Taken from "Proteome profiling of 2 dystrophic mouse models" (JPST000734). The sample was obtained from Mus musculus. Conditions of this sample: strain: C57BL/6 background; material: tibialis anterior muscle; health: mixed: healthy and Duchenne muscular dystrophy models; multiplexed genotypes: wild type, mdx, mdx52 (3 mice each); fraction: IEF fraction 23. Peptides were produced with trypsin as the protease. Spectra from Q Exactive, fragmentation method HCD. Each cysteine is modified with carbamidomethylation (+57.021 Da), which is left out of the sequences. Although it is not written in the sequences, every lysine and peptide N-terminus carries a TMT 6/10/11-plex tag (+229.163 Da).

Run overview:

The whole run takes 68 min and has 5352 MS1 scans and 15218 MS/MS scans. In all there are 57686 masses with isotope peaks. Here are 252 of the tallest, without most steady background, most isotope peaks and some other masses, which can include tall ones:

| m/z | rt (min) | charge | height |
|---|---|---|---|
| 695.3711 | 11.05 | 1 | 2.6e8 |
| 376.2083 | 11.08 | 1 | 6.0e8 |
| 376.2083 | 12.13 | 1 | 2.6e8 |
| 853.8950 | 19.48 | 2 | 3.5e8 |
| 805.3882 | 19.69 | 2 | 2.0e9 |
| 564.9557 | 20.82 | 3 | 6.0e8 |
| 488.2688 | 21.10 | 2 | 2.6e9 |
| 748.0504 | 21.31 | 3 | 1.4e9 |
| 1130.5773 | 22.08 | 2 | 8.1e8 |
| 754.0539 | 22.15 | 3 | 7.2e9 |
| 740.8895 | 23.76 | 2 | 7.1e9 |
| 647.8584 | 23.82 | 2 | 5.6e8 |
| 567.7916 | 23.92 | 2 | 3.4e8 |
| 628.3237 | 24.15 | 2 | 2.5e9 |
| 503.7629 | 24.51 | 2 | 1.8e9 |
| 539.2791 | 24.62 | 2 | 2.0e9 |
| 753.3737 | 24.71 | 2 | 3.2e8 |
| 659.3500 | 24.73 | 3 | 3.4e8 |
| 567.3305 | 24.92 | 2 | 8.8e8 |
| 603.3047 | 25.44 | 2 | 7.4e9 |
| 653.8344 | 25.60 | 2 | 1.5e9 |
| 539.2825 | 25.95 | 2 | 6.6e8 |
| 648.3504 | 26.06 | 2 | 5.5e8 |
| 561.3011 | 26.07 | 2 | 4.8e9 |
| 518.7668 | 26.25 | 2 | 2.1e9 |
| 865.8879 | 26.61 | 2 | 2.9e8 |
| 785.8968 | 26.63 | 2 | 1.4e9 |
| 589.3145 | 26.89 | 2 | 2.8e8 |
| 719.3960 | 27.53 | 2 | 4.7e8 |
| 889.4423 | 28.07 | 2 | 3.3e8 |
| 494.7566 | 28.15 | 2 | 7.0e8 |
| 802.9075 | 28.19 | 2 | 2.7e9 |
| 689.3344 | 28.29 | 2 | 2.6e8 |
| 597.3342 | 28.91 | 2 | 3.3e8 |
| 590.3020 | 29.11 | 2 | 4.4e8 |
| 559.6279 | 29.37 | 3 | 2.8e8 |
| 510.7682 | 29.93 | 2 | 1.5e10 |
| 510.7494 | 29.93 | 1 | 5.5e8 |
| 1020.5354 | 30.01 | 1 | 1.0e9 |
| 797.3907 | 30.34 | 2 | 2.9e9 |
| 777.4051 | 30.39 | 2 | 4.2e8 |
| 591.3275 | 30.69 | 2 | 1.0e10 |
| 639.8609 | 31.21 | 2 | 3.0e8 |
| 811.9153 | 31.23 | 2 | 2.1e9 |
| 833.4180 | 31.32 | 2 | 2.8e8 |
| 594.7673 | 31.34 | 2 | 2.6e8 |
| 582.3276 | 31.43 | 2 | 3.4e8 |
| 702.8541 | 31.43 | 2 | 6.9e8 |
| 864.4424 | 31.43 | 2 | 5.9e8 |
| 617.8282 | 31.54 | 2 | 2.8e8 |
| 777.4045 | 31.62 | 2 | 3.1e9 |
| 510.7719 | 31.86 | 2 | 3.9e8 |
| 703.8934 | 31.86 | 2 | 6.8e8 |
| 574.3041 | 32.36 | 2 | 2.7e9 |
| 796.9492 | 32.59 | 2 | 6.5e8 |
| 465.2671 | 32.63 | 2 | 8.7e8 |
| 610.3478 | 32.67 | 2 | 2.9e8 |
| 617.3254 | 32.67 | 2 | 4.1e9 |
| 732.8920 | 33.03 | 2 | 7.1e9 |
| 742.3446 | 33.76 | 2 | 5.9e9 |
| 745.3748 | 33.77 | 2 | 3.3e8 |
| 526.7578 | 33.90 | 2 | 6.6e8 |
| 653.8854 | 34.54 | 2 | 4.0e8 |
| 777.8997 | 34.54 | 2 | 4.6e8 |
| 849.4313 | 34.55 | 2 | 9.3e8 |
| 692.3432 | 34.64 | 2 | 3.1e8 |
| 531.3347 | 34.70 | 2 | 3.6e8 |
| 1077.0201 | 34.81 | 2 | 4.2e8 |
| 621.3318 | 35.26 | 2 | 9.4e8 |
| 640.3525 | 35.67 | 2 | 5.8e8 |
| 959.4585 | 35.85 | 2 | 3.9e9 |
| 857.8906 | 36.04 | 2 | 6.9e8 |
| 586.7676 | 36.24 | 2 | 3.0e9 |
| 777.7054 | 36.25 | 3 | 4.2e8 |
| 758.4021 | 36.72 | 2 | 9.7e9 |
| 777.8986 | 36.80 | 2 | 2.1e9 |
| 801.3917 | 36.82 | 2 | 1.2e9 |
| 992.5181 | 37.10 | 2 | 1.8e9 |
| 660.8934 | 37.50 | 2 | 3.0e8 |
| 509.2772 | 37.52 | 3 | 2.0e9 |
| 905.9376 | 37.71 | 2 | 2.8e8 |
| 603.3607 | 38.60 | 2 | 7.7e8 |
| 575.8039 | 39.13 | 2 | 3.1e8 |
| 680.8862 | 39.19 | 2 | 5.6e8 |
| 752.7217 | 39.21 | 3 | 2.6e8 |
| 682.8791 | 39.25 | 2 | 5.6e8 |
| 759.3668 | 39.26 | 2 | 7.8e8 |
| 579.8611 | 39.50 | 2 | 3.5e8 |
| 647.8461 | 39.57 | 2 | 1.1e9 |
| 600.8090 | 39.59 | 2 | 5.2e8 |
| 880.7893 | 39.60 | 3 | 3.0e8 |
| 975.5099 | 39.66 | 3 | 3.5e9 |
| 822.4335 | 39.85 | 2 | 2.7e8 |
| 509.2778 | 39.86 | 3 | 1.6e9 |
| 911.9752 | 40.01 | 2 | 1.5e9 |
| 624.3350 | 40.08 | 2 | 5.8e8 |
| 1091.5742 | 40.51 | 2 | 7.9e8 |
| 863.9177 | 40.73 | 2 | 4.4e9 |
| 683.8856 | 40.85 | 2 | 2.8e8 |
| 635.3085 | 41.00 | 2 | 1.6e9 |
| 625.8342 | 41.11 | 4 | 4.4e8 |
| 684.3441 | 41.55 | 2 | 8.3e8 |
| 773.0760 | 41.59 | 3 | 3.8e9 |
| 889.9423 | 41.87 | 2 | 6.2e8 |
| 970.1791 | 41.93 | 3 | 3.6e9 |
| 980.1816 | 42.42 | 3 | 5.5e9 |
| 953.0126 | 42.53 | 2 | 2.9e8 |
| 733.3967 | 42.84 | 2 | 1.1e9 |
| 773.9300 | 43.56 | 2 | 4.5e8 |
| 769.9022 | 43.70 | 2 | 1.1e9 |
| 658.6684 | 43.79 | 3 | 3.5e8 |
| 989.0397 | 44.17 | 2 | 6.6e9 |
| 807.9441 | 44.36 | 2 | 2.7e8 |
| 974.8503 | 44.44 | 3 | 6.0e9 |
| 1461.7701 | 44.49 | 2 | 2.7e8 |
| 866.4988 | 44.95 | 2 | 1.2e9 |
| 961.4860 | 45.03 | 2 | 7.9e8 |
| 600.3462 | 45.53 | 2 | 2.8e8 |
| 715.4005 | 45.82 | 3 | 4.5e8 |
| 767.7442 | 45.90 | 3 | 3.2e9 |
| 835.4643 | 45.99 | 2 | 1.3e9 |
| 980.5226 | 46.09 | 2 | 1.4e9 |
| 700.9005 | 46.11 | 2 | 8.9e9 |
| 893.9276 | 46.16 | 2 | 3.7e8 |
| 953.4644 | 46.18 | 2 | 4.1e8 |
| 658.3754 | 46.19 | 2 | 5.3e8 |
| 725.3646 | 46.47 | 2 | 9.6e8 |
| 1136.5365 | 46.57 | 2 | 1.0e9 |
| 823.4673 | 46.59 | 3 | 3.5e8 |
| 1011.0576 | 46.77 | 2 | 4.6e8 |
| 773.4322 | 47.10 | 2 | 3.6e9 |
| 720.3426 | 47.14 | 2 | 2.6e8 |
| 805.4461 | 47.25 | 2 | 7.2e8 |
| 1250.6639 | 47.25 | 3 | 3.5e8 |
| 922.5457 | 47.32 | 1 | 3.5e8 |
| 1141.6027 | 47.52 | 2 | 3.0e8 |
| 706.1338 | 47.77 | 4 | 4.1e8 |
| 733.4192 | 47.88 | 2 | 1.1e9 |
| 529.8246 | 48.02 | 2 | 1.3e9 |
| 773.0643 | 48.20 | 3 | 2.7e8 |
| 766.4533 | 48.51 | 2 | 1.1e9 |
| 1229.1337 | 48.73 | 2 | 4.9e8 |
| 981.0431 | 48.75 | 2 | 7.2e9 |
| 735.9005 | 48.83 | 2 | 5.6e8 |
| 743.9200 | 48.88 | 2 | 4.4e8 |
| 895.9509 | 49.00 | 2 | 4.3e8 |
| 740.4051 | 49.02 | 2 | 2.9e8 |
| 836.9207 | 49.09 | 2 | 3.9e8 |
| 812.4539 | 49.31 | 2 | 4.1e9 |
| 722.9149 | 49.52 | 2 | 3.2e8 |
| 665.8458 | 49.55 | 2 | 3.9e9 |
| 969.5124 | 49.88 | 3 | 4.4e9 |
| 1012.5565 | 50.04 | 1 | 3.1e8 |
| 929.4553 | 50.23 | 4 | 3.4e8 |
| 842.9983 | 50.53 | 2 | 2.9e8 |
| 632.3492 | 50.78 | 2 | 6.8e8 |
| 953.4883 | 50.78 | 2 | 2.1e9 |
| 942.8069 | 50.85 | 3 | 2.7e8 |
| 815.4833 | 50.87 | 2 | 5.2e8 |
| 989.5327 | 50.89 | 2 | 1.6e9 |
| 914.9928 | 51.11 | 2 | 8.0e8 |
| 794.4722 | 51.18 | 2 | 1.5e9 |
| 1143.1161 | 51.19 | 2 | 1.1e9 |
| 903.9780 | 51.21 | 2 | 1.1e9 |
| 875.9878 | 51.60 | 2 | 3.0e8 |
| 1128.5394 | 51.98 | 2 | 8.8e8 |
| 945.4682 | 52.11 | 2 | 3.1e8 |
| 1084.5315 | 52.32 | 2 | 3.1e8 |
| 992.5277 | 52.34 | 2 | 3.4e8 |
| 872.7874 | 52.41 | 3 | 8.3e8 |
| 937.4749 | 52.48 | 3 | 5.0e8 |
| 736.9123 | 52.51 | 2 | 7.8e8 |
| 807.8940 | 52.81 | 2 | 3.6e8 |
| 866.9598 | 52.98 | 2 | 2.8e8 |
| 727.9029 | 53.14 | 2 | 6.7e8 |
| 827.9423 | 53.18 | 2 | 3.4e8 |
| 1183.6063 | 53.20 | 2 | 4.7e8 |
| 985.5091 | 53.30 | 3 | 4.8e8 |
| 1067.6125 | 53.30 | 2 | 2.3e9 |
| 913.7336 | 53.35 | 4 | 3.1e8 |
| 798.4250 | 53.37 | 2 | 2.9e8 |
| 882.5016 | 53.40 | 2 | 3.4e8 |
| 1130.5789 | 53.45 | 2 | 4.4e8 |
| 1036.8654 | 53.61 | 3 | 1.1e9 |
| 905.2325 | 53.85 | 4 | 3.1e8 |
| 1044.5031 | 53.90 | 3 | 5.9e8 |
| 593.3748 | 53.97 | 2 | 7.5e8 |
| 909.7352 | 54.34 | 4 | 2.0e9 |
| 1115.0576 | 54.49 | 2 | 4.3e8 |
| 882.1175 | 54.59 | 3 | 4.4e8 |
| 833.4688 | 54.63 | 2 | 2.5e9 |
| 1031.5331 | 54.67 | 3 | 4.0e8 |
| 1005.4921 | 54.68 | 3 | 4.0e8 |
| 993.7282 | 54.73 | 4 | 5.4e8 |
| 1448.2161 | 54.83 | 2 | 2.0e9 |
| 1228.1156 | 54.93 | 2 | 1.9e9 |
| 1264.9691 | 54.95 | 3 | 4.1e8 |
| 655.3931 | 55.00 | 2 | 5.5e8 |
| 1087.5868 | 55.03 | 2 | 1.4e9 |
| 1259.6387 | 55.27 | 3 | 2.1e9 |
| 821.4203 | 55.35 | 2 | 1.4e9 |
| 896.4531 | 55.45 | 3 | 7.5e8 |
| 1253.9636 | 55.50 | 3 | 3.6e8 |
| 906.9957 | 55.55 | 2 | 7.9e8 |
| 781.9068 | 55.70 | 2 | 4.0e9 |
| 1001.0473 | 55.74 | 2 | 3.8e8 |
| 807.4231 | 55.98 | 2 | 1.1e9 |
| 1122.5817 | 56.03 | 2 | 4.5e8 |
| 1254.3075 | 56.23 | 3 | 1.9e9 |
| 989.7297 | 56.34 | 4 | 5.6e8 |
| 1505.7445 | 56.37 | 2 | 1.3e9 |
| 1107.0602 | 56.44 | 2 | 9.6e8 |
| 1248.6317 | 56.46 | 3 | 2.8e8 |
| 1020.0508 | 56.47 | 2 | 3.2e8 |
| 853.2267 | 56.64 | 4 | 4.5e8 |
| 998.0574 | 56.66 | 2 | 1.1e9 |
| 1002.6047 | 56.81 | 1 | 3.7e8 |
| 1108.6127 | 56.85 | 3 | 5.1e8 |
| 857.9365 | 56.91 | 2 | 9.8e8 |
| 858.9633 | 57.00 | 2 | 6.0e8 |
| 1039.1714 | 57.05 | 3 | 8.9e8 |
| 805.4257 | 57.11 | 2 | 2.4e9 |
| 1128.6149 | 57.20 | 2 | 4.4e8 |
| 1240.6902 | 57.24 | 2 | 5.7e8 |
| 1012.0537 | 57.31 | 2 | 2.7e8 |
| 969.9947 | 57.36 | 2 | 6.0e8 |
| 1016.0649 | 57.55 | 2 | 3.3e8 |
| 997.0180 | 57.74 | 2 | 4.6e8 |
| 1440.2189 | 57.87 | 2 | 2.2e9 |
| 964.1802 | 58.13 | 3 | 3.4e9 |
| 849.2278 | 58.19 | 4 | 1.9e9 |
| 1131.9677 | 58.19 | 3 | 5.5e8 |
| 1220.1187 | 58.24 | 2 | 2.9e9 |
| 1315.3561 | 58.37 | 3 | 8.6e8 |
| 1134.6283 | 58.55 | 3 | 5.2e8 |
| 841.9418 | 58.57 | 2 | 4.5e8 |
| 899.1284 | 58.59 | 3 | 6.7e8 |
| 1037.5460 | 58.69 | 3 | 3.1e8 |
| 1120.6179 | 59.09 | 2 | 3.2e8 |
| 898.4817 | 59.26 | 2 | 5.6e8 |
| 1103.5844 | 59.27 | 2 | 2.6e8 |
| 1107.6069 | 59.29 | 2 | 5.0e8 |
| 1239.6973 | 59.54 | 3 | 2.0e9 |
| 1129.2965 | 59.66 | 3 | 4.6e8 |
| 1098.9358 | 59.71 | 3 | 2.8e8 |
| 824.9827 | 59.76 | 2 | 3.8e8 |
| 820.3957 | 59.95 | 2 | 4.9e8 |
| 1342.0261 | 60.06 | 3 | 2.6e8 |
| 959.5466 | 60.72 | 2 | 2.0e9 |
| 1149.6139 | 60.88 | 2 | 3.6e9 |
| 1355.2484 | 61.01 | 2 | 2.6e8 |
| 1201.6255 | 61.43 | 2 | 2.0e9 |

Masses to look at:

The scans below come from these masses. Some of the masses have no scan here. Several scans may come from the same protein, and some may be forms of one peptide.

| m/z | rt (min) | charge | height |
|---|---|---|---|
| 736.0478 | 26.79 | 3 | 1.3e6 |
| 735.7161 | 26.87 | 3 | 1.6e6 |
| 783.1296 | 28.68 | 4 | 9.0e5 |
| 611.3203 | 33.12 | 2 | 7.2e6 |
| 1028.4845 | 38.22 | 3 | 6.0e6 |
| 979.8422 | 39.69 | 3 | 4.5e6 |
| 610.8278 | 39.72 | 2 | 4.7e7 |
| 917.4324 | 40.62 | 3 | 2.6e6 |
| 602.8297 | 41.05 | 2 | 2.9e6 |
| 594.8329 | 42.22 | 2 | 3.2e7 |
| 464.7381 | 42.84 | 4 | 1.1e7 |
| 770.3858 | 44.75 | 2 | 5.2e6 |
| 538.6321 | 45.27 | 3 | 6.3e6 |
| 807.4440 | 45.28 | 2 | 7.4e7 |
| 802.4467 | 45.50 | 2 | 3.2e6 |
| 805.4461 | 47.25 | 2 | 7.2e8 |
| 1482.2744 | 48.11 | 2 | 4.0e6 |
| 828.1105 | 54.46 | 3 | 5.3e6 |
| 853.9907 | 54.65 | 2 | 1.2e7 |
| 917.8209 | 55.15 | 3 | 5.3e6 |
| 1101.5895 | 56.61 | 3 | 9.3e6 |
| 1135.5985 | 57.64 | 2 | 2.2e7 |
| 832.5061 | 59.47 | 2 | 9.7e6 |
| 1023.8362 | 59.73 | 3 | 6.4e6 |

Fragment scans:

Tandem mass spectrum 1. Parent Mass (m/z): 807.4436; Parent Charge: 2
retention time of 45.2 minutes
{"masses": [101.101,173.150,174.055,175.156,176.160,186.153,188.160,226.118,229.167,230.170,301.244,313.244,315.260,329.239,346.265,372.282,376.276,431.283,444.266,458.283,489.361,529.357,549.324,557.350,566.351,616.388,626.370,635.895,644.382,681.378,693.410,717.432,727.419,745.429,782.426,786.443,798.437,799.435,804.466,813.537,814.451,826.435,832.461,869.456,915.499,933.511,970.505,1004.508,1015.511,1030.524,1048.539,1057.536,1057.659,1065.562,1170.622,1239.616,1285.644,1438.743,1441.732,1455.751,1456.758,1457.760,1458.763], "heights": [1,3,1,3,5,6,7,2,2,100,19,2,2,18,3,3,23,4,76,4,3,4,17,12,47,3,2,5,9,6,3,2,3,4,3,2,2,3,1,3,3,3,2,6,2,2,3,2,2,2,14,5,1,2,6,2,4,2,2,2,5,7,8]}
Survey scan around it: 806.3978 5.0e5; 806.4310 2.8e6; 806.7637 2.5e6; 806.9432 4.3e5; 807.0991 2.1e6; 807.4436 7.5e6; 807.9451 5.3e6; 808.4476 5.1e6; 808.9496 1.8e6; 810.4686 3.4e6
Peak labels: y1 +K 376.28, y2 +W[Trp->Kynurenin] 566.35, y3 +D 681.38, y4 +T 782.43, y5 +S 869.46, y6 +T 970.51, y7 +S 1057.54, y8 +L 1170.62, y9 +D 1285.64, b1 +V 329.24, b2 +D 444.27, b3 +L 557.35, b4 +S 644.38, b5 +T 745.43, b6 +S 832.46, b7 +T 933.51, b8 +D 1048.54, y2-17 549.32, b4-18 626.37, b5-18 727.42, b6-18 814.45, b7-18 915.50, b8-18 1030.52, a1 301.24, a3 529.36, a4 616.39, a5 717.43, a6 804.47, precursor-18(2+) 798.44, tag ion 230.17
Ranking:
- VDLSTSTDW[Trp->Kynurenin]K: 90%

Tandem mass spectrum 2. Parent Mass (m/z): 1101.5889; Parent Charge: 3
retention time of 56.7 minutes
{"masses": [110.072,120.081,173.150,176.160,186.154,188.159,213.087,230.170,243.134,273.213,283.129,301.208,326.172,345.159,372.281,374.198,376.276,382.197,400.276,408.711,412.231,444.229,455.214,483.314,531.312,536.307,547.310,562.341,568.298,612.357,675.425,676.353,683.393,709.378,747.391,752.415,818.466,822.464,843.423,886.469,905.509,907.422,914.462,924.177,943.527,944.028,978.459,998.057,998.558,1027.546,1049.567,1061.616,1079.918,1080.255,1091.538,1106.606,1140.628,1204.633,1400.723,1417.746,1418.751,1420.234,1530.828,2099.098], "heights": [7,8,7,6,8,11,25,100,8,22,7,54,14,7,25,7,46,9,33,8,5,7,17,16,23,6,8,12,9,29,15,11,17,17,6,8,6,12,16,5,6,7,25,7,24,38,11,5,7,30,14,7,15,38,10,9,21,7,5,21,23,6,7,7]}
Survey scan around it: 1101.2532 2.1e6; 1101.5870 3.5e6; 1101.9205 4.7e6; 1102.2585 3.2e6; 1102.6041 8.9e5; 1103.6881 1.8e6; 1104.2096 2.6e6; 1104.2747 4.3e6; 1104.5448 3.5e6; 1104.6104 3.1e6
Peak labels: y1 +K 376.28, y3 +GE 562.34, y4 +I 675.43, y6 +TE 905.51, y7 +R 1061.62, y7(2+) 531.31, y11 1417.75, y11(2+) 709.38, y12 +L 1530.83, y13(2+) +I 822.46, y15(2+) +LE 943.53, y17(2+) +PD 1049.57, b1 +A 301.21, b2 +V 400.28, b3 +M[Oxidation] 547.31, b4 +E 676.35, b5 +A 747.39, b6 +C 907.42, b7 +A 978.46, b8 +L 1091.54, b9 +L 1204.63, y11-17 1400.72, b3-64 483.31, b4-64 612.36, b5-64 683.39, b6-64 843.42, b7-64 914.46, b8-64 1027.55, b9-64 1140.63, a1 273.21, a2 372.28, precursor-64(3+) 1079.92, int PD 213.09, int LE 243.13, int LPD 326.17, int CAL 345.16, int PDLE 455.21, int PDLEI 568.30, tag ion 230.17, y15(2+) M+1 944.03, precursor-64(3+) M+1 1080.26, y11 M+1 1418.75
Ranking:
- AVM[Oxidation]EACALLPDLEILPSGDRTEIGEK selected as M+1: 99%

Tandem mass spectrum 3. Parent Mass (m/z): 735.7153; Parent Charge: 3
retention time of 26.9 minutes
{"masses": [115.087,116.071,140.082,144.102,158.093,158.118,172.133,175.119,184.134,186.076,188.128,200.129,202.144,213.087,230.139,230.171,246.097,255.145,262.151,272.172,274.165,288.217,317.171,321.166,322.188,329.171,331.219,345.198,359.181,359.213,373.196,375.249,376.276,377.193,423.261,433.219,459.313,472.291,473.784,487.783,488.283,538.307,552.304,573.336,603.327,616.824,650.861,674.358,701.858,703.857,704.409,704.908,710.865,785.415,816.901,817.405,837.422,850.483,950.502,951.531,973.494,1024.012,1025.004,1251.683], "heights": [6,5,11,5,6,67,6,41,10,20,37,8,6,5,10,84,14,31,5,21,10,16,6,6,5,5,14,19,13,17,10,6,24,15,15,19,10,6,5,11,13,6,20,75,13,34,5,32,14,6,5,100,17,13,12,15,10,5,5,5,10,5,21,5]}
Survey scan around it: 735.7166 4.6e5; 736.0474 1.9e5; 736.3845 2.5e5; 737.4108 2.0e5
Peak labels: y1 +R 175.12, y2 +P 272.17, y4 +SI 472.29, y5 +T 573.34, y7 +PD 785.42, y9 +TS 973.49, b1 +E 359.21, b3(2+) +KE 423.26, b4(2+) +E 487.78, b5(2+) +E 552.30, b6(2+) +E 616.82, b8(2+) +TS 710.87, b10(2+) +PD 816.90, y1-17 158.09, y2-17 255.15, b8-18(2+) 701.86, a1 331.22, tag ion 230.17, b4(2+) M+1 488.28, b10(2+) M+1 817.41
Ranking:
- EKEEEETSPDTSIPR: 99%

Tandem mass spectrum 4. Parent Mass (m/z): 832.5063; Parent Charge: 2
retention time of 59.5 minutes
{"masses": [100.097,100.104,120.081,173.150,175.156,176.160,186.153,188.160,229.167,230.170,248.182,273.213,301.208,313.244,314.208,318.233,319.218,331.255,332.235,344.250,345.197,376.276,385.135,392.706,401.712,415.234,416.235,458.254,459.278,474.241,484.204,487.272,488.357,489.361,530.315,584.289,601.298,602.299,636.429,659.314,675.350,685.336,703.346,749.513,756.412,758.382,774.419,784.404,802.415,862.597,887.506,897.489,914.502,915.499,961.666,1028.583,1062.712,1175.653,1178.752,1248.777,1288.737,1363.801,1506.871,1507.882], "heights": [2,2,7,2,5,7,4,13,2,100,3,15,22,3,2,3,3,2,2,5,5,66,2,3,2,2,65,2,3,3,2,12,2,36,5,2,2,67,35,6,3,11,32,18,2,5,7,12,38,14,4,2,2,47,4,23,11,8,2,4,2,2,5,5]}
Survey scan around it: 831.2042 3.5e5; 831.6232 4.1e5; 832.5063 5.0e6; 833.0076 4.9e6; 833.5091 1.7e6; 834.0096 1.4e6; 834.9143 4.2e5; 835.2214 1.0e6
Peak labels: y1 +K 376.28, y2 +L 489.36, y3 +F 636.43, y4 +L 749.51, y5 +L 862.60, y6 +V 961.67, y7 +T 1062.71, y9 +AD 1248.78, y10 +D 1363.80, b1 +A 301.21, b2 +D 416.24, b3 +A 487.27, b4 +D 602.30, b5 +T 703.35, b6 +V 802.42, b7 +L 915.50, b8 +L 1028.58, b9 +F 1175.65, b10 +L 1288.74, b4-18 584.29, b5-18 685.34, b6-18 784.40, b7-18 897.49, a1 273.21, a3 459.28, a5 675.35, a6 774.42, a7 887.51, int TVL 314.21, imm(F) 120.08, tag ion 230.17
Ranking:
- ADADTVLLFLK: 99%

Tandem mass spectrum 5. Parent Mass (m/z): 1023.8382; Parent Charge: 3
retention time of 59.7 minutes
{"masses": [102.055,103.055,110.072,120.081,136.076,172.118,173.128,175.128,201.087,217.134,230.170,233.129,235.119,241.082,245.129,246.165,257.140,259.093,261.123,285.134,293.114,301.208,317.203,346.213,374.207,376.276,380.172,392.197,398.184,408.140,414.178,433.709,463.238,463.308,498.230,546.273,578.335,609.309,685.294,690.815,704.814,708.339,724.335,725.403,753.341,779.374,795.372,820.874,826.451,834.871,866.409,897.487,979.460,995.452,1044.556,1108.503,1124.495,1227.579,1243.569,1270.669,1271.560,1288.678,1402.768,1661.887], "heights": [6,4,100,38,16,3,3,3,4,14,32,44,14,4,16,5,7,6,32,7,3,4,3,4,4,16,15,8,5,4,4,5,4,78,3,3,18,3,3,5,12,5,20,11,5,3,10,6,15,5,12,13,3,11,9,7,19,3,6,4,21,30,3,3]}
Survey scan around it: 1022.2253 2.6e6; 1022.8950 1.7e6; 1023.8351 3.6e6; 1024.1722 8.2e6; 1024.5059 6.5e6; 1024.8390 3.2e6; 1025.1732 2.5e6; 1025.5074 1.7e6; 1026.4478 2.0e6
Peak labels: none made
Ranking: no confident match

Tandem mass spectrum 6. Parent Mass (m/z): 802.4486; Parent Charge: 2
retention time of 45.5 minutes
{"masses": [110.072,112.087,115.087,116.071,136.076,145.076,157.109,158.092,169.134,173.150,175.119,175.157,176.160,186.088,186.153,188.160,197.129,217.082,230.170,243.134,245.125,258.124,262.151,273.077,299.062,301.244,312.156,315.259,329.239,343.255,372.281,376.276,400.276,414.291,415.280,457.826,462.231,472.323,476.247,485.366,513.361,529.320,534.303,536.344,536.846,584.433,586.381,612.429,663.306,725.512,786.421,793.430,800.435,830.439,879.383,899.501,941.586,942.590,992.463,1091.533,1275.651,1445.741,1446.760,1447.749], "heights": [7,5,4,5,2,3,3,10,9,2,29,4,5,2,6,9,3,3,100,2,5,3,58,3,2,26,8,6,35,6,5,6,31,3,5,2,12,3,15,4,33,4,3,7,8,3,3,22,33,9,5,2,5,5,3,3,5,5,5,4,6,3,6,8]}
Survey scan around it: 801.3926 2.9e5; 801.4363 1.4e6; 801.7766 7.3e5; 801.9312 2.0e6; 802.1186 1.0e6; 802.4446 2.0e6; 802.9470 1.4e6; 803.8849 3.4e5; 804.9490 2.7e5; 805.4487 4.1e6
Peak labels: y1 +R 175.12, y2 +S 262.15, y6 663.31, y8 +TD 879.38, y9 +I 992.46, y10 +V 1091.53, y12 +AL 1275.65, b1 +V 329.24, b2 +A 400.28, b3 +L 513.36, b4 +V 612.43, b5 +I 725.51, b7 +TD 941.59, y1-18 157.11, y1-17 158.09, y2-17 245.13, a1 301.24, a2 372.28, a3 485.37, a4 584.43, int GQ 186.09, int TD 217.08, imm(R-17) 112.09, tag ion 230.17, b7 M+1 942.59
Ranking:
- VALVITDGQTDSR: 99%

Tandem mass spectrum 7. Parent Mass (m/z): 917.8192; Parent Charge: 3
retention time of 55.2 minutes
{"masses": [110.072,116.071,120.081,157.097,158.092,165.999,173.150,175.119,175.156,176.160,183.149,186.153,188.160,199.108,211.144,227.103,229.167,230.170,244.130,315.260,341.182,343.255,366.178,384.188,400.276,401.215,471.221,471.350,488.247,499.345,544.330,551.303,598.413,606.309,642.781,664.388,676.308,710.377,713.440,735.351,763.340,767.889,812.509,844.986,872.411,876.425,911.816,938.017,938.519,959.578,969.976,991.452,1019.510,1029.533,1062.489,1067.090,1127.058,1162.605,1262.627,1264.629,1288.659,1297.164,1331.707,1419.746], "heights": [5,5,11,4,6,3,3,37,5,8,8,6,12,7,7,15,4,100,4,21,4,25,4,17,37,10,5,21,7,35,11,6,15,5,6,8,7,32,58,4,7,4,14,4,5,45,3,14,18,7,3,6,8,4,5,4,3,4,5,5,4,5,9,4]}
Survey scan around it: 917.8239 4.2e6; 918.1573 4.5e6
Peak labels: y1 +R 175.12, y3 +PE 401.22, y4 +S 488.25, y6 +GM 676.31, y7 +S 763.34, y8 +L 876.43, y9 +D 991.45, y10 +A 1062.49, y11 +K 1419.75, y11(2+) 710.38, y12(2+) +D 767.89, y15(2+) +FQE 969.98, y16(2+) +V 1019.51, b1 +L 343.26, b2 +G 400.28, b3 +V 499.35, b4 +V 598.41, b5 +D 713.44, b6 +V 812.51, b7 +F 959.58, b10 +QED 1331.71, b11(2+) +K 844.99, b13(2+) +AD 938.02, y1-17 158.09, y3-17 384.19, y4-17 471.22, a1 315.26, a3 471.35, precursor-17(3+) 911.82, int GV 157.10, int PE-28 199.11, int PE 227.10, int DKA 544.33, imm(F) 120.08, tag ion 230.17, b13(2+) M+1 938.52
Ranking:
- LGVVDVFQEDKADLSGMSPER selected as M+1: 99%

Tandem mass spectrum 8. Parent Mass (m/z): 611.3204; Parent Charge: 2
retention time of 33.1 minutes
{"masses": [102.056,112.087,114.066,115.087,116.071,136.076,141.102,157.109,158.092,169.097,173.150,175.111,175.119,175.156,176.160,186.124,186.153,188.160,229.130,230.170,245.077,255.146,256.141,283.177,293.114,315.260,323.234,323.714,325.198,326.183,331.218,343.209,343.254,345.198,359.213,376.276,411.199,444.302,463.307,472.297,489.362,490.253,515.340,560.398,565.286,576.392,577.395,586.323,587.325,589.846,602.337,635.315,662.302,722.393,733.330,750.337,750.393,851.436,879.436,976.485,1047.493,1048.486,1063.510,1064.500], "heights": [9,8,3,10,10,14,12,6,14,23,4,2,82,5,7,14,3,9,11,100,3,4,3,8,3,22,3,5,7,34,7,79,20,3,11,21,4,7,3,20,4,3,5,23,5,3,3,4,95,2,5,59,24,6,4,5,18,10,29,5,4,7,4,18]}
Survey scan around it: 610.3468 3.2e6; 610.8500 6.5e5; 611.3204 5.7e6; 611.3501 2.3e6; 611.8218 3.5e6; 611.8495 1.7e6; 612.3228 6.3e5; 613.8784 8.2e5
Peak labels: y1 +R 175.12, y3 +PA 343.21, y5 +YE 635.32, y6 +D 750.34, b1 +I 343.25, b2 +E 472.30, b3 +D 587.33, b4 +Y 750.39, b5 +E 879.44, b6 +P 976.49, y1-18 157.11, y1-17 158.09, y2-17 229.13, y3-18 325.20, y3-17 326.18, a1 315.26, a2 444.30, a4 722.39, a5 851.44, int PA-28 141.10, int PA 169.10, int ED 245.08, int YE 293.11, imm(E) 102.06, imm(R-17) 112.09, imm(Y) 136.08, tag ion 230.17
Ranking:
- IEDYEPAR: 99%

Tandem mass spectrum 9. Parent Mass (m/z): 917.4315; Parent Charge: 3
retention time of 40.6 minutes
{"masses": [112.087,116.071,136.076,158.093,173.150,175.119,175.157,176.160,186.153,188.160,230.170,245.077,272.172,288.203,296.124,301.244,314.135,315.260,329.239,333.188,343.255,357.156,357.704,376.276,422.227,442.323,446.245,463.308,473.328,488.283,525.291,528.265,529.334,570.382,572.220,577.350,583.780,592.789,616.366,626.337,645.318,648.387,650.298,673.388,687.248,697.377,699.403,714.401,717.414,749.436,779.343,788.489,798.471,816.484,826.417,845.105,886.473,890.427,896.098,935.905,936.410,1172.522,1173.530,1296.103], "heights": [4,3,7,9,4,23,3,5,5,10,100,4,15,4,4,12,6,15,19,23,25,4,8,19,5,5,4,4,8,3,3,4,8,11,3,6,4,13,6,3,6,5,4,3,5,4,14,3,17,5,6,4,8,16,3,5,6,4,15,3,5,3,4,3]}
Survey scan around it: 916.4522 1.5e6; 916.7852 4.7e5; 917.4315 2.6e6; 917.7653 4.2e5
Peak labels: y1 +R 175.12, y2 +P 272.17, y6 714.40, y6(2+) 357.70, y7(2+) +E 422.23, b1 +I 343.26, b2 +W 529.33, b3 +S 616.37, b4 +T 717.41, b5 +V 816.48, y1-17 158.09, y4-17 525.29, y5-17 626.34, y6-17 697.38, y7-17 826.42, b4-18 699.40, b5-18 798.47, a1 315.26, a5 788.49, precursor-64(3+) 896.10, int PTD-18 296.12, int PTD 314.14, int PTDEE 572.22, int PTDEED 687.25, imm(R-17) 112.09, tag ion 230.17
Ranking:
- IWSTVPTDEEDEM[Oxidation]EEATNRPR: 90%

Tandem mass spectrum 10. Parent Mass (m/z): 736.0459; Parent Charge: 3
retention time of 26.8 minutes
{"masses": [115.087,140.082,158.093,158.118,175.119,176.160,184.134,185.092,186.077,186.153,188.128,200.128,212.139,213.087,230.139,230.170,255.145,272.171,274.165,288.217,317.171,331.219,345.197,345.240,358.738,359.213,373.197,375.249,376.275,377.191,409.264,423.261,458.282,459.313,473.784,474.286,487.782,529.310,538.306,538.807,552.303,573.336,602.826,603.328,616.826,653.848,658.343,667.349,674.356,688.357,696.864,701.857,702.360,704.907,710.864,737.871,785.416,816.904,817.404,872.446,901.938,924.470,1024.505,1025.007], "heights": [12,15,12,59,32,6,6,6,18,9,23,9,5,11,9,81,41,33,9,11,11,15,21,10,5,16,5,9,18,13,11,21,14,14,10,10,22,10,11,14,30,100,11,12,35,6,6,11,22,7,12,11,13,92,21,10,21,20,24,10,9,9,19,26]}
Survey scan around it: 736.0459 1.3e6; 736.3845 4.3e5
Peak labels: y1 +R 175.12, y2 +P 272.17, y5 +TSI 573.34, y6 +D 688.36, y7 +P 785.42, y8 +S 872.45, b1 +E 359.21, b2(2+) +K 358.74, b3(2+) +E 423.26, b4(2+) +E 487.78, b5(2+) +E 552.30, b6(2+) +E 616.83, b7(2+) +T 667.35, b8(2+) +S 710.86, b10(2+) +PD 816.90, y1-17 158.09, y2-17 255.15, b7-18(2+) 658.34, b8-18(2+) 701.86, b12-18(2+) 901.94, a1 331.22, int SP 185.09, int PD 213.09, tag ion 230.17, b8-18(2+) M+1 702.36, b10(2+) M+1 817.40
Ranking:
- EKEEEETSPDTSIPR selected as M+1: 90%

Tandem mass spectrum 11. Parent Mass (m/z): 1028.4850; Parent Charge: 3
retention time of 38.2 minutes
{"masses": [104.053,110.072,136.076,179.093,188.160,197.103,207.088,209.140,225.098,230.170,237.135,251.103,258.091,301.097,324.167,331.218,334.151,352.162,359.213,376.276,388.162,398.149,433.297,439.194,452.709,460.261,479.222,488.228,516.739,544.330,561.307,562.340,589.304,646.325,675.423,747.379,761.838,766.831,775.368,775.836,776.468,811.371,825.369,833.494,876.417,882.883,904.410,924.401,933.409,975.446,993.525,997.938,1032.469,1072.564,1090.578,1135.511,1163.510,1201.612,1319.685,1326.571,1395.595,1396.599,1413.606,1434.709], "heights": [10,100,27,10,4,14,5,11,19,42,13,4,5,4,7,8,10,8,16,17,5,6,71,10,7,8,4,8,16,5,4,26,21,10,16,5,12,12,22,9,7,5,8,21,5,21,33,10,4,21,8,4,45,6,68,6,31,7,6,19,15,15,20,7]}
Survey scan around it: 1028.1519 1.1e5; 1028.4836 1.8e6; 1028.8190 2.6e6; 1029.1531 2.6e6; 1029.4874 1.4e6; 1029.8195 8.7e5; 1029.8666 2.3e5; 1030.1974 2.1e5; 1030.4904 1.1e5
Peak labels: y1 +K 376.28, y2 +G 433.30, y3 +E 562.34, y4 +L 675.42, y5 +T 776.47, y6 +G 833.49, y7 +C 993.53, y8 +P 1090.58, y10 +TQ 1319.69, y11 +D 1434.71, b1 +E 359.21, b2 +T 460.26, b3 +E 589.30, b4 +G 646.33, b5 +E 775.37, b6 +E 904.41, b7 +A 975.45, b8 +G 1032.47, b9 +M 1163.51, b10 +Y 1326.57, b11 +S 1413.61, b12(2+) +H 775.84, b13(2+) +V 825.37, b14(2+) +D 882.88, b15(2+) +T 933.41, y3-18 544.33, y8-18 1072.56, y9-17 1201.61, b11-18 1395.60, b12-18(2+) 766.83, b15-18(2+) 924.40, a1 331.22, a3 561.31, a6 876.42, a9 1135.51, int SH-28 197.10, int SH-18 207.09, int HV-28 209.14, int SH 225.10, int HV 237.14, int YS 251.10, int PC 258.09, int SHV 324.17, int HVD 352.16, int YSH 388.16, int SHVD 439.19, imm(M) 104.05, imm(H) 110.07, imm(Y) 136.08, tag ion 230.17, b11-18 M+1 1396.60
Ranking:
- ETEGEEAGMYSHVDTQPCGTLEGK: 99%

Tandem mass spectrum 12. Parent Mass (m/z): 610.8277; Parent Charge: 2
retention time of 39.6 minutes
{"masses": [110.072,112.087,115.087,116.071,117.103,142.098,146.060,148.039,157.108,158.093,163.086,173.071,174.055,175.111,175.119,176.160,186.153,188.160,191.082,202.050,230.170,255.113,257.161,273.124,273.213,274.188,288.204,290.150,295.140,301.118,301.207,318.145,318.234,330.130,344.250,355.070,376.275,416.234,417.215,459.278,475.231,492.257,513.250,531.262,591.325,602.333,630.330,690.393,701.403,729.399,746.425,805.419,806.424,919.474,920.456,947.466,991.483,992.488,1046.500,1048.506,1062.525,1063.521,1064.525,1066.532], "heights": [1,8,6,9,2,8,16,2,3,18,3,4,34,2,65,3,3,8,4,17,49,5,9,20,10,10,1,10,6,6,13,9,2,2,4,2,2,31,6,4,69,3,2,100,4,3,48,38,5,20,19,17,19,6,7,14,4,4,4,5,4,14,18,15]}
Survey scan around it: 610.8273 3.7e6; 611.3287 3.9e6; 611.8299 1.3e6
Peak labels: y1 +R 175.12, y2 +V 274.19, y3 +W[Dioxidation] 492.26, y4 +V 591.33, y5 +V 690.39, y6 +D 805.42, y7 +D 920.46, b1 +A 301.21, b2 +D 416.23, b3 +D 531.26, b4 +V 630.33, b5 +V 729.40, b6 +W[Dioxidation] 947.47, y1-18 157.11, y1-17 158.09, y2-17 257.16, y3-17 475.23, b3-18 513.25, a1 273.21, a4 602.33, a5 701.40, a6 919.47, int VW[Dioxidation]-28 290.15, int VW[Dioxidation] 318.15, int DDV 330.13, int VVW[Dioxidation] 417.22, imm(R-17) 112.09, tag ion 230.17
Ranking:
- ADDVVW[Dioxidation]VR: 90%

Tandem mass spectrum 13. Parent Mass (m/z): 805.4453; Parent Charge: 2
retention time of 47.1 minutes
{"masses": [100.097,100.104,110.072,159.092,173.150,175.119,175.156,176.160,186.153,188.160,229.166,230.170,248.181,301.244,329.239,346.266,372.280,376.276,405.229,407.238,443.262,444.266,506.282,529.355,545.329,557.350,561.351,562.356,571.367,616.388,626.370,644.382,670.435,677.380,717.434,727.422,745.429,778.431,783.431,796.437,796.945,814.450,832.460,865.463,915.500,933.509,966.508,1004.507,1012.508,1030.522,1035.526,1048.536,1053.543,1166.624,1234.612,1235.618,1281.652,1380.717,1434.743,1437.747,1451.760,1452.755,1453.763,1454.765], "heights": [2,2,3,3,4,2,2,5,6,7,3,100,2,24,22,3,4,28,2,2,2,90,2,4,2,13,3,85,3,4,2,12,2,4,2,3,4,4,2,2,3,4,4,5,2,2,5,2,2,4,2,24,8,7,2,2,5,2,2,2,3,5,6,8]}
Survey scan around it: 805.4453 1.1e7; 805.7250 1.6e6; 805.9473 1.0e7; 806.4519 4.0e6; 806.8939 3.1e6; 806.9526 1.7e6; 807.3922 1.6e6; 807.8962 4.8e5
Relative to scan 1, the neutral mass is about 4.00 Da lighter. The peaks in common include scan 1's b2, b3, b4, b5, b6, b7, b8 and y1. Shifted by that mass: that scan's y2 to 562.36, y3 to 677.38, y4 to 778.43, y5 to 865.46, y6 to 966.51.
Peak labels: y1 +K 376.28, y2 +W 562.36, y3 +D 677.38, y4 +T 778.43, y5 +S 865.46, y6 +T 966.51, y7 +S 1053.54, y8 +L 1166.62, y9 +D 1281.65, b1 +V 329.24, b2 +D 444.27, b3 +L 557.35, b4 +S 644.38, b5 +T 745.43, b6 +S 832.46, b7 +T 933.51, b8 +D 1048.54, b9 +W 1234.61, y2-17 545.33, y7-18 1035.53, b4-18 626.37, b5-18 727.42, b6-18 814.45, b7-18 915.50, b8-18 1030.52, a1 301.24, a3 529.36, a4 616.39, a5 717.43, precursor-18(2+) 796.44, imm(W) 159.09, tag ion 230.17, precursor-18(2+) M+1 796.95, b9 M+1 1235.62
Ranking:
- VDLSTSTDWK: 99%

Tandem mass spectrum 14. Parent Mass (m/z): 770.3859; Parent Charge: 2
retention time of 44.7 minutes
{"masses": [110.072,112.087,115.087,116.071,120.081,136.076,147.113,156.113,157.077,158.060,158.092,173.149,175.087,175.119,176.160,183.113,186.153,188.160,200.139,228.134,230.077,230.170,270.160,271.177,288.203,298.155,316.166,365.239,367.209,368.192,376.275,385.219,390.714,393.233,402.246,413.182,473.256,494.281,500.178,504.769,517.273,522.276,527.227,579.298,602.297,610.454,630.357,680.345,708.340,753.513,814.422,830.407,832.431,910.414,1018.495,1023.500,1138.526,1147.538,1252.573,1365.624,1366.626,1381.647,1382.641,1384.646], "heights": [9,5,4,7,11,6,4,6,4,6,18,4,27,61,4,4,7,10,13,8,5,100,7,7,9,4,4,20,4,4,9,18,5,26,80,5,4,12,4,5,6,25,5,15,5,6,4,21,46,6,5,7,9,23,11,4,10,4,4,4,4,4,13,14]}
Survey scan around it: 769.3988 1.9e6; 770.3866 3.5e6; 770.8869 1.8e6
Peak labels: y1 +R 175.12, y2 +L 288.20, y3 +N 402.25, y4 +D 517.27, y5 +L 630.36, y6 +W[Oxidation] 832.43, y8 +GE 1018.50, y9 +E 1147.54, b1 +Y 393.23, b2 +E 522.28, b3 +G 579.30, b4 +E 708.34, b5 +W[Oxidation] 910.41, b6 +L 1023.50, b7 +D 1138.53, b8 +N 1252.57, y1-17 158.09, y2-17 271.18, y3-17 385.22, y6-18 814.42, a1 365.24, a2 494.28, a4 680.35, int NL-28 200.14, int NL 228.13, int DN 230.08, int W[Oxidation]L 316.17, imm(R-17) 112.09, imm(Y) 136.08, tag ion 230.17
Ranking:
- YEGEW[Oxidation]LDNLR: 90%

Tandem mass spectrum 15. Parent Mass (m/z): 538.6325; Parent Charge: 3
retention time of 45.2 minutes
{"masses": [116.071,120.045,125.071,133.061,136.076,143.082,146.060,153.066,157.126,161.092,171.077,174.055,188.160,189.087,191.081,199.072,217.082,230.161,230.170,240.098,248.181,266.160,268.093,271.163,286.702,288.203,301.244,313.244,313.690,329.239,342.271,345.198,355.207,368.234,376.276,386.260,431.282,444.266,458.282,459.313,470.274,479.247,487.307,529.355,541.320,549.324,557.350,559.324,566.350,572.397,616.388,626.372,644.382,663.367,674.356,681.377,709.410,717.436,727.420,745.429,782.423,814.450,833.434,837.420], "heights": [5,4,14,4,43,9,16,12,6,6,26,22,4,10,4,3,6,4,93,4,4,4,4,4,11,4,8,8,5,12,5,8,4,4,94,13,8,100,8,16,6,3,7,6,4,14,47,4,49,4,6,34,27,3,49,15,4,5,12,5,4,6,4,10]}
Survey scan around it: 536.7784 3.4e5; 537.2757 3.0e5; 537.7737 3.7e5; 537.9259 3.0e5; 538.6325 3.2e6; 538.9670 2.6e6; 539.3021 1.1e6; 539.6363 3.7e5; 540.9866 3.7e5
Same neutral mass as scan 1, in a different charge state and at about the same time. The peaks in common include that scan's b2, b3, b4, b5, y1, y2, y3 and y4.
Peak labels: y1 +K 376.28, y2 +W[Trp->Kynurenin] 566.35, y3 +D 681.38, y4 +T 782.42, b1 +V 329.24, b2 +D 444.27, b3 +L 557.35, b4 +S 644.38, b5 +T 745.43, y2-17 549.32, y3-18 663.37, b4-18 626.37, b5-18 727.42, b6-18 814.45, a1 301.24, a3 529.36, a4 616.39, a5 717.44, int ST-28 161.09, int ST-18 171.08, int ST 189.09, int TD-18 199.07, int TD 217.08, tag ion 230.17
Ranking:
- VDLSTSTDW[Trp->Kynurenin]K: 90%

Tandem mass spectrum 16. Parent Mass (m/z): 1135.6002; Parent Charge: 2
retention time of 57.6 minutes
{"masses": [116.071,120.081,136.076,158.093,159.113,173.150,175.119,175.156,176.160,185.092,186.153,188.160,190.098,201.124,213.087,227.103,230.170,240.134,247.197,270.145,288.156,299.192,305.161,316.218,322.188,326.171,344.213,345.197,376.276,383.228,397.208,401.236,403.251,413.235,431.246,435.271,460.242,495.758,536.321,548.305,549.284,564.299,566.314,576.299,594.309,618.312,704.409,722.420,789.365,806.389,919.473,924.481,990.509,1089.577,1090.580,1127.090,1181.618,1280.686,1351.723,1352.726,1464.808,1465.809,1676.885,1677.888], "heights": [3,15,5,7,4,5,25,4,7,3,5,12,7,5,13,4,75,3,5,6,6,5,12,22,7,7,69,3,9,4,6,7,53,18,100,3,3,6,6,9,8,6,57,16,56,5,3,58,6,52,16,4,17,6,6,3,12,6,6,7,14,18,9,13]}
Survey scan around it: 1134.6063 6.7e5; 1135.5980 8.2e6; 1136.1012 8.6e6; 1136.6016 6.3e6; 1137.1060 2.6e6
Peak labels: y1 +R 175.12, y2 +F 322.19, y3 +I 435.27, y4 +T 536.32, y6 +SV 722.42, y8 +SD 924.48, y11 +GSL 1181.62, y12 +V 1280.69, y13 +A 1351.72, y14 +L 1464.81, y16 +PD 1676.89, b1 +N 344.21, b2 +S 431.25, b3 +Y 594.31, b5 +PD 806.39, b6 +L 919.47, b7 +A 990.51, b8 +V 1089.58, y1-17 158.09, y2-17 305.16, y6-18 704.41, b2-18 413.24, b3-18 576.30, b5-17 789.37, a1 316.22, a2 403.25, a3 566.31, precursor-17(2+) 1127.09, int PD-28 185.09, int SL 201.12, int PD 213.09, int SLS-18 270.15, int SLS 288.16, int PDL 326.17, int PDLA 397.21, imm(F) 120.08, imm(Y) 136.08, tag ion 230.17, b8 M+1 1090.58, y13 M+1 1352.73, y14 M+1 1465.81, y16 M+1 1677.89
Ranking:
- NSYPDLAVGSLSDSVTIFR: 99%

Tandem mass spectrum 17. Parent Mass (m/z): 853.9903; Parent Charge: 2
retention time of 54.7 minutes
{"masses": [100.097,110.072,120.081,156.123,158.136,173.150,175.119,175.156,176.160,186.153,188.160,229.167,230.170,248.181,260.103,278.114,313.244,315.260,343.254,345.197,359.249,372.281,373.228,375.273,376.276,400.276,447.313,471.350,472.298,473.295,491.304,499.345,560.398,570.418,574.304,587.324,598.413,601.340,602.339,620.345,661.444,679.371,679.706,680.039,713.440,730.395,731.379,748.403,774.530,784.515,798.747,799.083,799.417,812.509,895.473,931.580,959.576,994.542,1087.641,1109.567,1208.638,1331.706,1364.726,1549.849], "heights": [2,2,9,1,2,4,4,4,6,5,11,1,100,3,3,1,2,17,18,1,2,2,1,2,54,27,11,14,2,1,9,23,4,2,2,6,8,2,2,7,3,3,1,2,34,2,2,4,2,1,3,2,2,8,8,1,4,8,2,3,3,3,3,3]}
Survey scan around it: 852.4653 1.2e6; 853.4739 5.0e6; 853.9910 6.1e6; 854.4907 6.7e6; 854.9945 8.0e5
Peak labels: y1 +K 376.28, y2 +D 491.30, y3 +E 620.35, y4 +Q 748.40, y5 +F 895.47, y6 +V 994.54, y7 +D 1109.57, y8 +V 1208.64, y10 +GV 1364.73, b1 +L 343.25, b2 +G 400.28, b3 +V 499.35, b4 +V 598.41, b5 +D 713.44, b6 +V 812.51, b7 +F 959.58, b8 +Q 1087.64, b10 +ED 1331.71, y1-17 359.25, y2-18 473.30, y3-18 602.34, y4-18 730.40, y4-17 731.38, a1 315.26, a2 372.28, a3 471.35, a4 570.42, a6 784.52, a7 931.58, imm(F) 120.08, tag ion 230.17
Ranking:
- LGVVDVFQEDK: 99%

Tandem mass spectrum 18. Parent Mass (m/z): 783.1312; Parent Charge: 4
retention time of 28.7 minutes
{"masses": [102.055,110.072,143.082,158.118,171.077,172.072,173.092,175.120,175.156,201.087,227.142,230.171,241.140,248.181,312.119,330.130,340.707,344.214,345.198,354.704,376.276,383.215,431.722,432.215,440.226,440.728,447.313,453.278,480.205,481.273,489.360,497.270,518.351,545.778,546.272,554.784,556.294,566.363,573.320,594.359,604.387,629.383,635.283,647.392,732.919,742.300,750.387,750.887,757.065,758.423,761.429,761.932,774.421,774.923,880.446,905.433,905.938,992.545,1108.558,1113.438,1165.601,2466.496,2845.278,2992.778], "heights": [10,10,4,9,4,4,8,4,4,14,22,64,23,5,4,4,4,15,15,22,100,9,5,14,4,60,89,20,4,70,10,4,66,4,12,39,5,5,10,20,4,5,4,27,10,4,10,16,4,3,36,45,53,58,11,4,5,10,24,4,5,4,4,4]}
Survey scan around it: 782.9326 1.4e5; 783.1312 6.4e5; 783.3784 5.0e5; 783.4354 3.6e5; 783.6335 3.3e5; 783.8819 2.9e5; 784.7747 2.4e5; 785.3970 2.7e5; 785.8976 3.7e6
Peak labels: y1 +K 376.28, y2 +A 447.31, y3 +A 518.35, y4 +E 647.39, y15(2+) 905.43, b2 +GG 344.21, b3 +H 481.27, b3(2+) 241.14, b4 +L 594.36, b5(2+) +N 354.70, b6(2+) +G 383.22, b7 +D 880.45, b7(2+) 440.73, b8(2+) +L 497.27, b9 +D 1108.56, b9(2+) 554.78, y4-18 629.38, y5-18 758.42, b7-18(2+) 431.72, b7-17(2+) 432.22, b9-18(2+) 545.78, b9-17(2+) 546.27, a3 453.28, a4 566.36, int AA 143.08, int NG 172.07, int TA 173.09, int AE 201.09, int AEE-18 312.12, int AEE 330.13, int PDDREE 742.30, imm(E) 102.06, imm(H) 110.07, tag ion 230.17, y15(2+) M+1 905.94
Ranking:
- GGHLNGDLDPDDREEGTSSTAEEAAK: 99%

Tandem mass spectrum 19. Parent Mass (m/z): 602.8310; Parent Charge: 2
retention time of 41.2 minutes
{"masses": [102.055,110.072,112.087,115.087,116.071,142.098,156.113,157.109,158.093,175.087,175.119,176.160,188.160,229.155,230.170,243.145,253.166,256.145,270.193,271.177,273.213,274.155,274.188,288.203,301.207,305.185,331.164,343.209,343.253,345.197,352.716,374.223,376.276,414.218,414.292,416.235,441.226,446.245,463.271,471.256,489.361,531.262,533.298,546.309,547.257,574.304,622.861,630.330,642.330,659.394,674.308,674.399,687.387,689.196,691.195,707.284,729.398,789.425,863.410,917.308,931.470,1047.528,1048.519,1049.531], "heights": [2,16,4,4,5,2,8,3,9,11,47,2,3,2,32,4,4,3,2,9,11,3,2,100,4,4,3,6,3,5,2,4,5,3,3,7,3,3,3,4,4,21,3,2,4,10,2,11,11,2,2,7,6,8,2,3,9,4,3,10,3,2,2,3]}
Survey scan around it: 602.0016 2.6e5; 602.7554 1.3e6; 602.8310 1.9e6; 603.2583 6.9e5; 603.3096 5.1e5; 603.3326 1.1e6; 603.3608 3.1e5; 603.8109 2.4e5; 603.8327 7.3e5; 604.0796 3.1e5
Against scan 12, this peptide measures about 15.99 Da lighter. Shared peaks include scan 12's b1, b2, b3, b4, b5, y1 and y2. Moved by the same mass: scan 12's b6 to 931.47, y5 to 674.40, y6 to 789.43.
Peak labels: y1 +R 175.12, y2 +V 274.19, y5 +VVW[Oxidation] 674.40, y6 +D 789.43, b1 +A 301.21, b2 +D 416.24, b3 +D 531.26, b4 +V 630.33, b5 +V 729.40, b6 +W[Oxidation] 931.47, y1-18 157.11, y1-17 158.09, a1 273.21, imm(R-17) 112.09, tag ion 230.17
Ranking:
- ADDVVW[Oxidation]VR: 90%

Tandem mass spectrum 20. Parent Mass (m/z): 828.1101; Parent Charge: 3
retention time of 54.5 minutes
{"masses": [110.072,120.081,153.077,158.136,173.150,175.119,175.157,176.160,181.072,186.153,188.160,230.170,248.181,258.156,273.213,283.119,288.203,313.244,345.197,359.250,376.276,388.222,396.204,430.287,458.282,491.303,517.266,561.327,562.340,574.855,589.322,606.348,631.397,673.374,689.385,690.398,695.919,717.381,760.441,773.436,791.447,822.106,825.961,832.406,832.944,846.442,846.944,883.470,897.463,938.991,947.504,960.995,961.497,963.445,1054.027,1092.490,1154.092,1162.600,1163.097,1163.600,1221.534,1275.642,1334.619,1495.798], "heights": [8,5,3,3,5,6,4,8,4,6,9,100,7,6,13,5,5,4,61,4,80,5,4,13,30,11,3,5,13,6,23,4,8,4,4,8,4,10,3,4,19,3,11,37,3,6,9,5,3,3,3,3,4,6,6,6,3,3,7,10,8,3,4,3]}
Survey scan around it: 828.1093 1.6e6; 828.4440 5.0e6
Peak labels: y1 +K 376.28, y2 +D 491.30, y3 +A 562.34, y4 +Q 690.40, y5 +T 791.45, y6(2+) +K 574.86, y7(2+) +L 631.40, y8(2+) +E 695.92, y9(2+) +E 760.44, y10(2+) +M 825.96, y11(2+) +D 883.47, y12(2+) +Q 947.50, b1 +D 345.20, b2 +L 458.28, b3 +M 589.32, b4 +Q 717.38, b5 +D 832.41, b6 +M 963.45, b7 +E 1092.49, b8 +E 1221.53, b9 +L 1334.62, b10(2+) +K 846.44, b12(2+) +TQ 961.00, b14(2+) +AD 1054.03, y1-17 359.25, y4-17 673.37, y5-18 773.44, y12-17(2+) 938.99, a2 430.29, a3 561.33, a4 689.39, precursor-18(3+) 822.11, tag ion 230.17, b10(2+) M+1 846.94, b12(2+) M+1 961.50
Ranking:
- DLMQDMEELKTQADK: 99%

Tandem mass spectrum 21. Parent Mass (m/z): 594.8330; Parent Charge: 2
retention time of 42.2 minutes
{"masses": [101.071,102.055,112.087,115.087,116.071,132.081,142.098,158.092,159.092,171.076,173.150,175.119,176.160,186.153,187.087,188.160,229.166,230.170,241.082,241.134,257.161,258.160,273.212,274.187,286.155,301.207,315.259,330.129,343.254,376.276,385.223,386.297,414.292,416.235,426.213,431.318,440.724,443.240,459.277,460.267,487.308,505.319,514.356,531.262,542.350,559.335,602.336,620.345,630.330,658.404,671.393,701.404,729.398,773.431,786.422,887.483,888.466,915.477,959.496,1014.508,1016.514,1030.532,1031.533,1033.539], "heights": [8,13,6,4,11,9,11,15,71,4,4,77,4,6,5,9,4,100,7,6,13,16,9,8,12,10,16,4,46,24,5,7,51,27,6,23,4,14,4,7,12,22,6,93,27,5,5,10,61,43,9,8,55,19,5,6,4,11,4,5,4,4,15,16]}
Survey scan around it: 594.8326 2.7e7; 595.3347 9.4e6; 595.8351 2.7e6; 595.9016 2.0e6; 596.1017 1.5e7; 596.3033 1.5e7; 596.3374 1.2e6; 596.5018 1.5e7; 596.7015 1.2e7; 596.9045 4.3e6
Against scan 19, the neutral mass is about 16.00 Da lighter. Recurring here: scan 19's b1, b2, b3, b4, b5, y1 and y2. Moved by the same mass: scan 19's b6 to 915.48, y5 to 658.40, y6 to 773.43.
Peak labels: y1 +R 175.12, y2 +V 274.19, y3 +W 460.27, y4 +V 559.34, y5 +V 658.40, y6 +D 773.43, y7 +D 888.47, b1 +A 301.21, b2 +D 416.24, b3 +D 531.26, b4 +V 630.33, b5 +V 729.40, b6 +W 915.48, y1-17 158.09, y2-17 257.16, y3-17 443.24, a1 273.21, a4 602.34, a5 701.40, a6 887.48, int VW-28 258.16, int VW 286.16, int DDV 330.13, int VVW 385.22, imm(R-17) 112.09, imm(W) 159.09, tag ion 230.17
Ranking:
- ADDVVWVR: 99%

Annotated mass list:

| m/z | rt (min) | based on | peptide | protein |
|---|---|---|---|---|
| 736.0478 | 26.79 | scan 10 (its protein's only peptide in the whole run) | EKEEEETSPDTSIPR selected as M+1 | Arhgef5 (rests on one peptide) |
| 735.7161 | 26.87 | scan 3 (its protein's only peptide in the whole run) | EKEEEETSPDTSIPR | Arhgef5 (rests on one peptide) |
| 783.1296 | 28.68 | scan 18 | GGHLNGDLDPDDREEGTSSTAEEAAK | Metap2 |
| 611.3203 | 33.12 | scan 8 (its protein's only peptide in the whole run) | IEDYEPAR | Cemip2 (rests on one peptide) |
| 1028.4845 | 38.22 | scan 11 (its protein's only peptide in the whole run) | ETEGEEAGMYSHVDTQPCGTLEGK | Kcna7 (rests on one peptide) |
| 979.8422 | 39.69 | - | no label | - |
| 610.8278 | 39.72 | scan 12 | ADDVVW[Dioxidation]VR | Dars1 |
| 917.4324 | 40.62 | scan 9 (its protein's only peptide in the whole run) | IWSTVPTDEEDEM[Oxidation]EEATNRPR | Wdr12 (rests on one peptide) |
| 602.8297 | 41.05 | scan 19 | ADDVVW[Oxidation]VR | Dars1 |
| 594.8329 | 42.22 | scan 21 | ADDVVWVR | Dars1 |
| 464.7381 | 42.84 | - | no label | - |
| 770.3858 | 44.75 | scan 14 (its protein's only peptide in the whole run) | YEGEW[Oxidation]LDNLR | Jph2 (rests on one peptide) |
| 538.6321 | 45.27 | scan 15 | VDLSTSTDW[Trp->Kynurenin]K | Macrod1 |
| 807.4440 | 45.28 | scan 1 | VDLSTSTDW[Trp->Kynurenin]K | Macrod1 |
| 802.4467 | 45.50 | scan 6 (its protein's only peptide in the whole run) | VALVITDGQTDSR | Col28a1 (rests on one peptide) |
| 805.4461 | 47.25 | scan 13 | VDLSTSTDWK | Macrod1 |
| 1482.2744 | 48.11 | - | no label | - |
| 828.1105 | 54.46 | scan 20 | DLMQDMEELKTQADK | Clip1 |
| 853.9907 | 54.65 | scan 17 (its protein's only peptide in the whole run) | LGVVDVFQEDK | Serpinb9 (rests on one peptide) |
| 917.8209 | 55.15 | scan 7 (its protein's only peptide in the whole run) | LGVVDVFQEDKADLSGMSPER selected as M+1 | Serpinb9 (rests on one peptide) |
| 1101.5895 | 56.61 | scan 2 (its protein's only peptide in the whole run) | AVM[Oxidation]EACALLPDLEILPSGDRTEIGEK selected as M+1 | Abcc1 (rests on one peptide) |
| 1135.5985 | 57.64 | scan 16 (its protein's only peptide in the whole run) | NSYPDLAVGSLSDSVTIFR | Itga6 (rests on one peptide) |
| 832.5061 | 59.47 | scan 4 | ADADTVLLFLK | Sacs |
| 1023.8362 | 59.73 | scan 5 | no label | - |

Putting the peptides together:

- Scans 7 and 17: 2 peptides of Leukocyte elastase inhibitor (Serpinb9, O08797). These scans cover residues 287-307 of its 374 residues.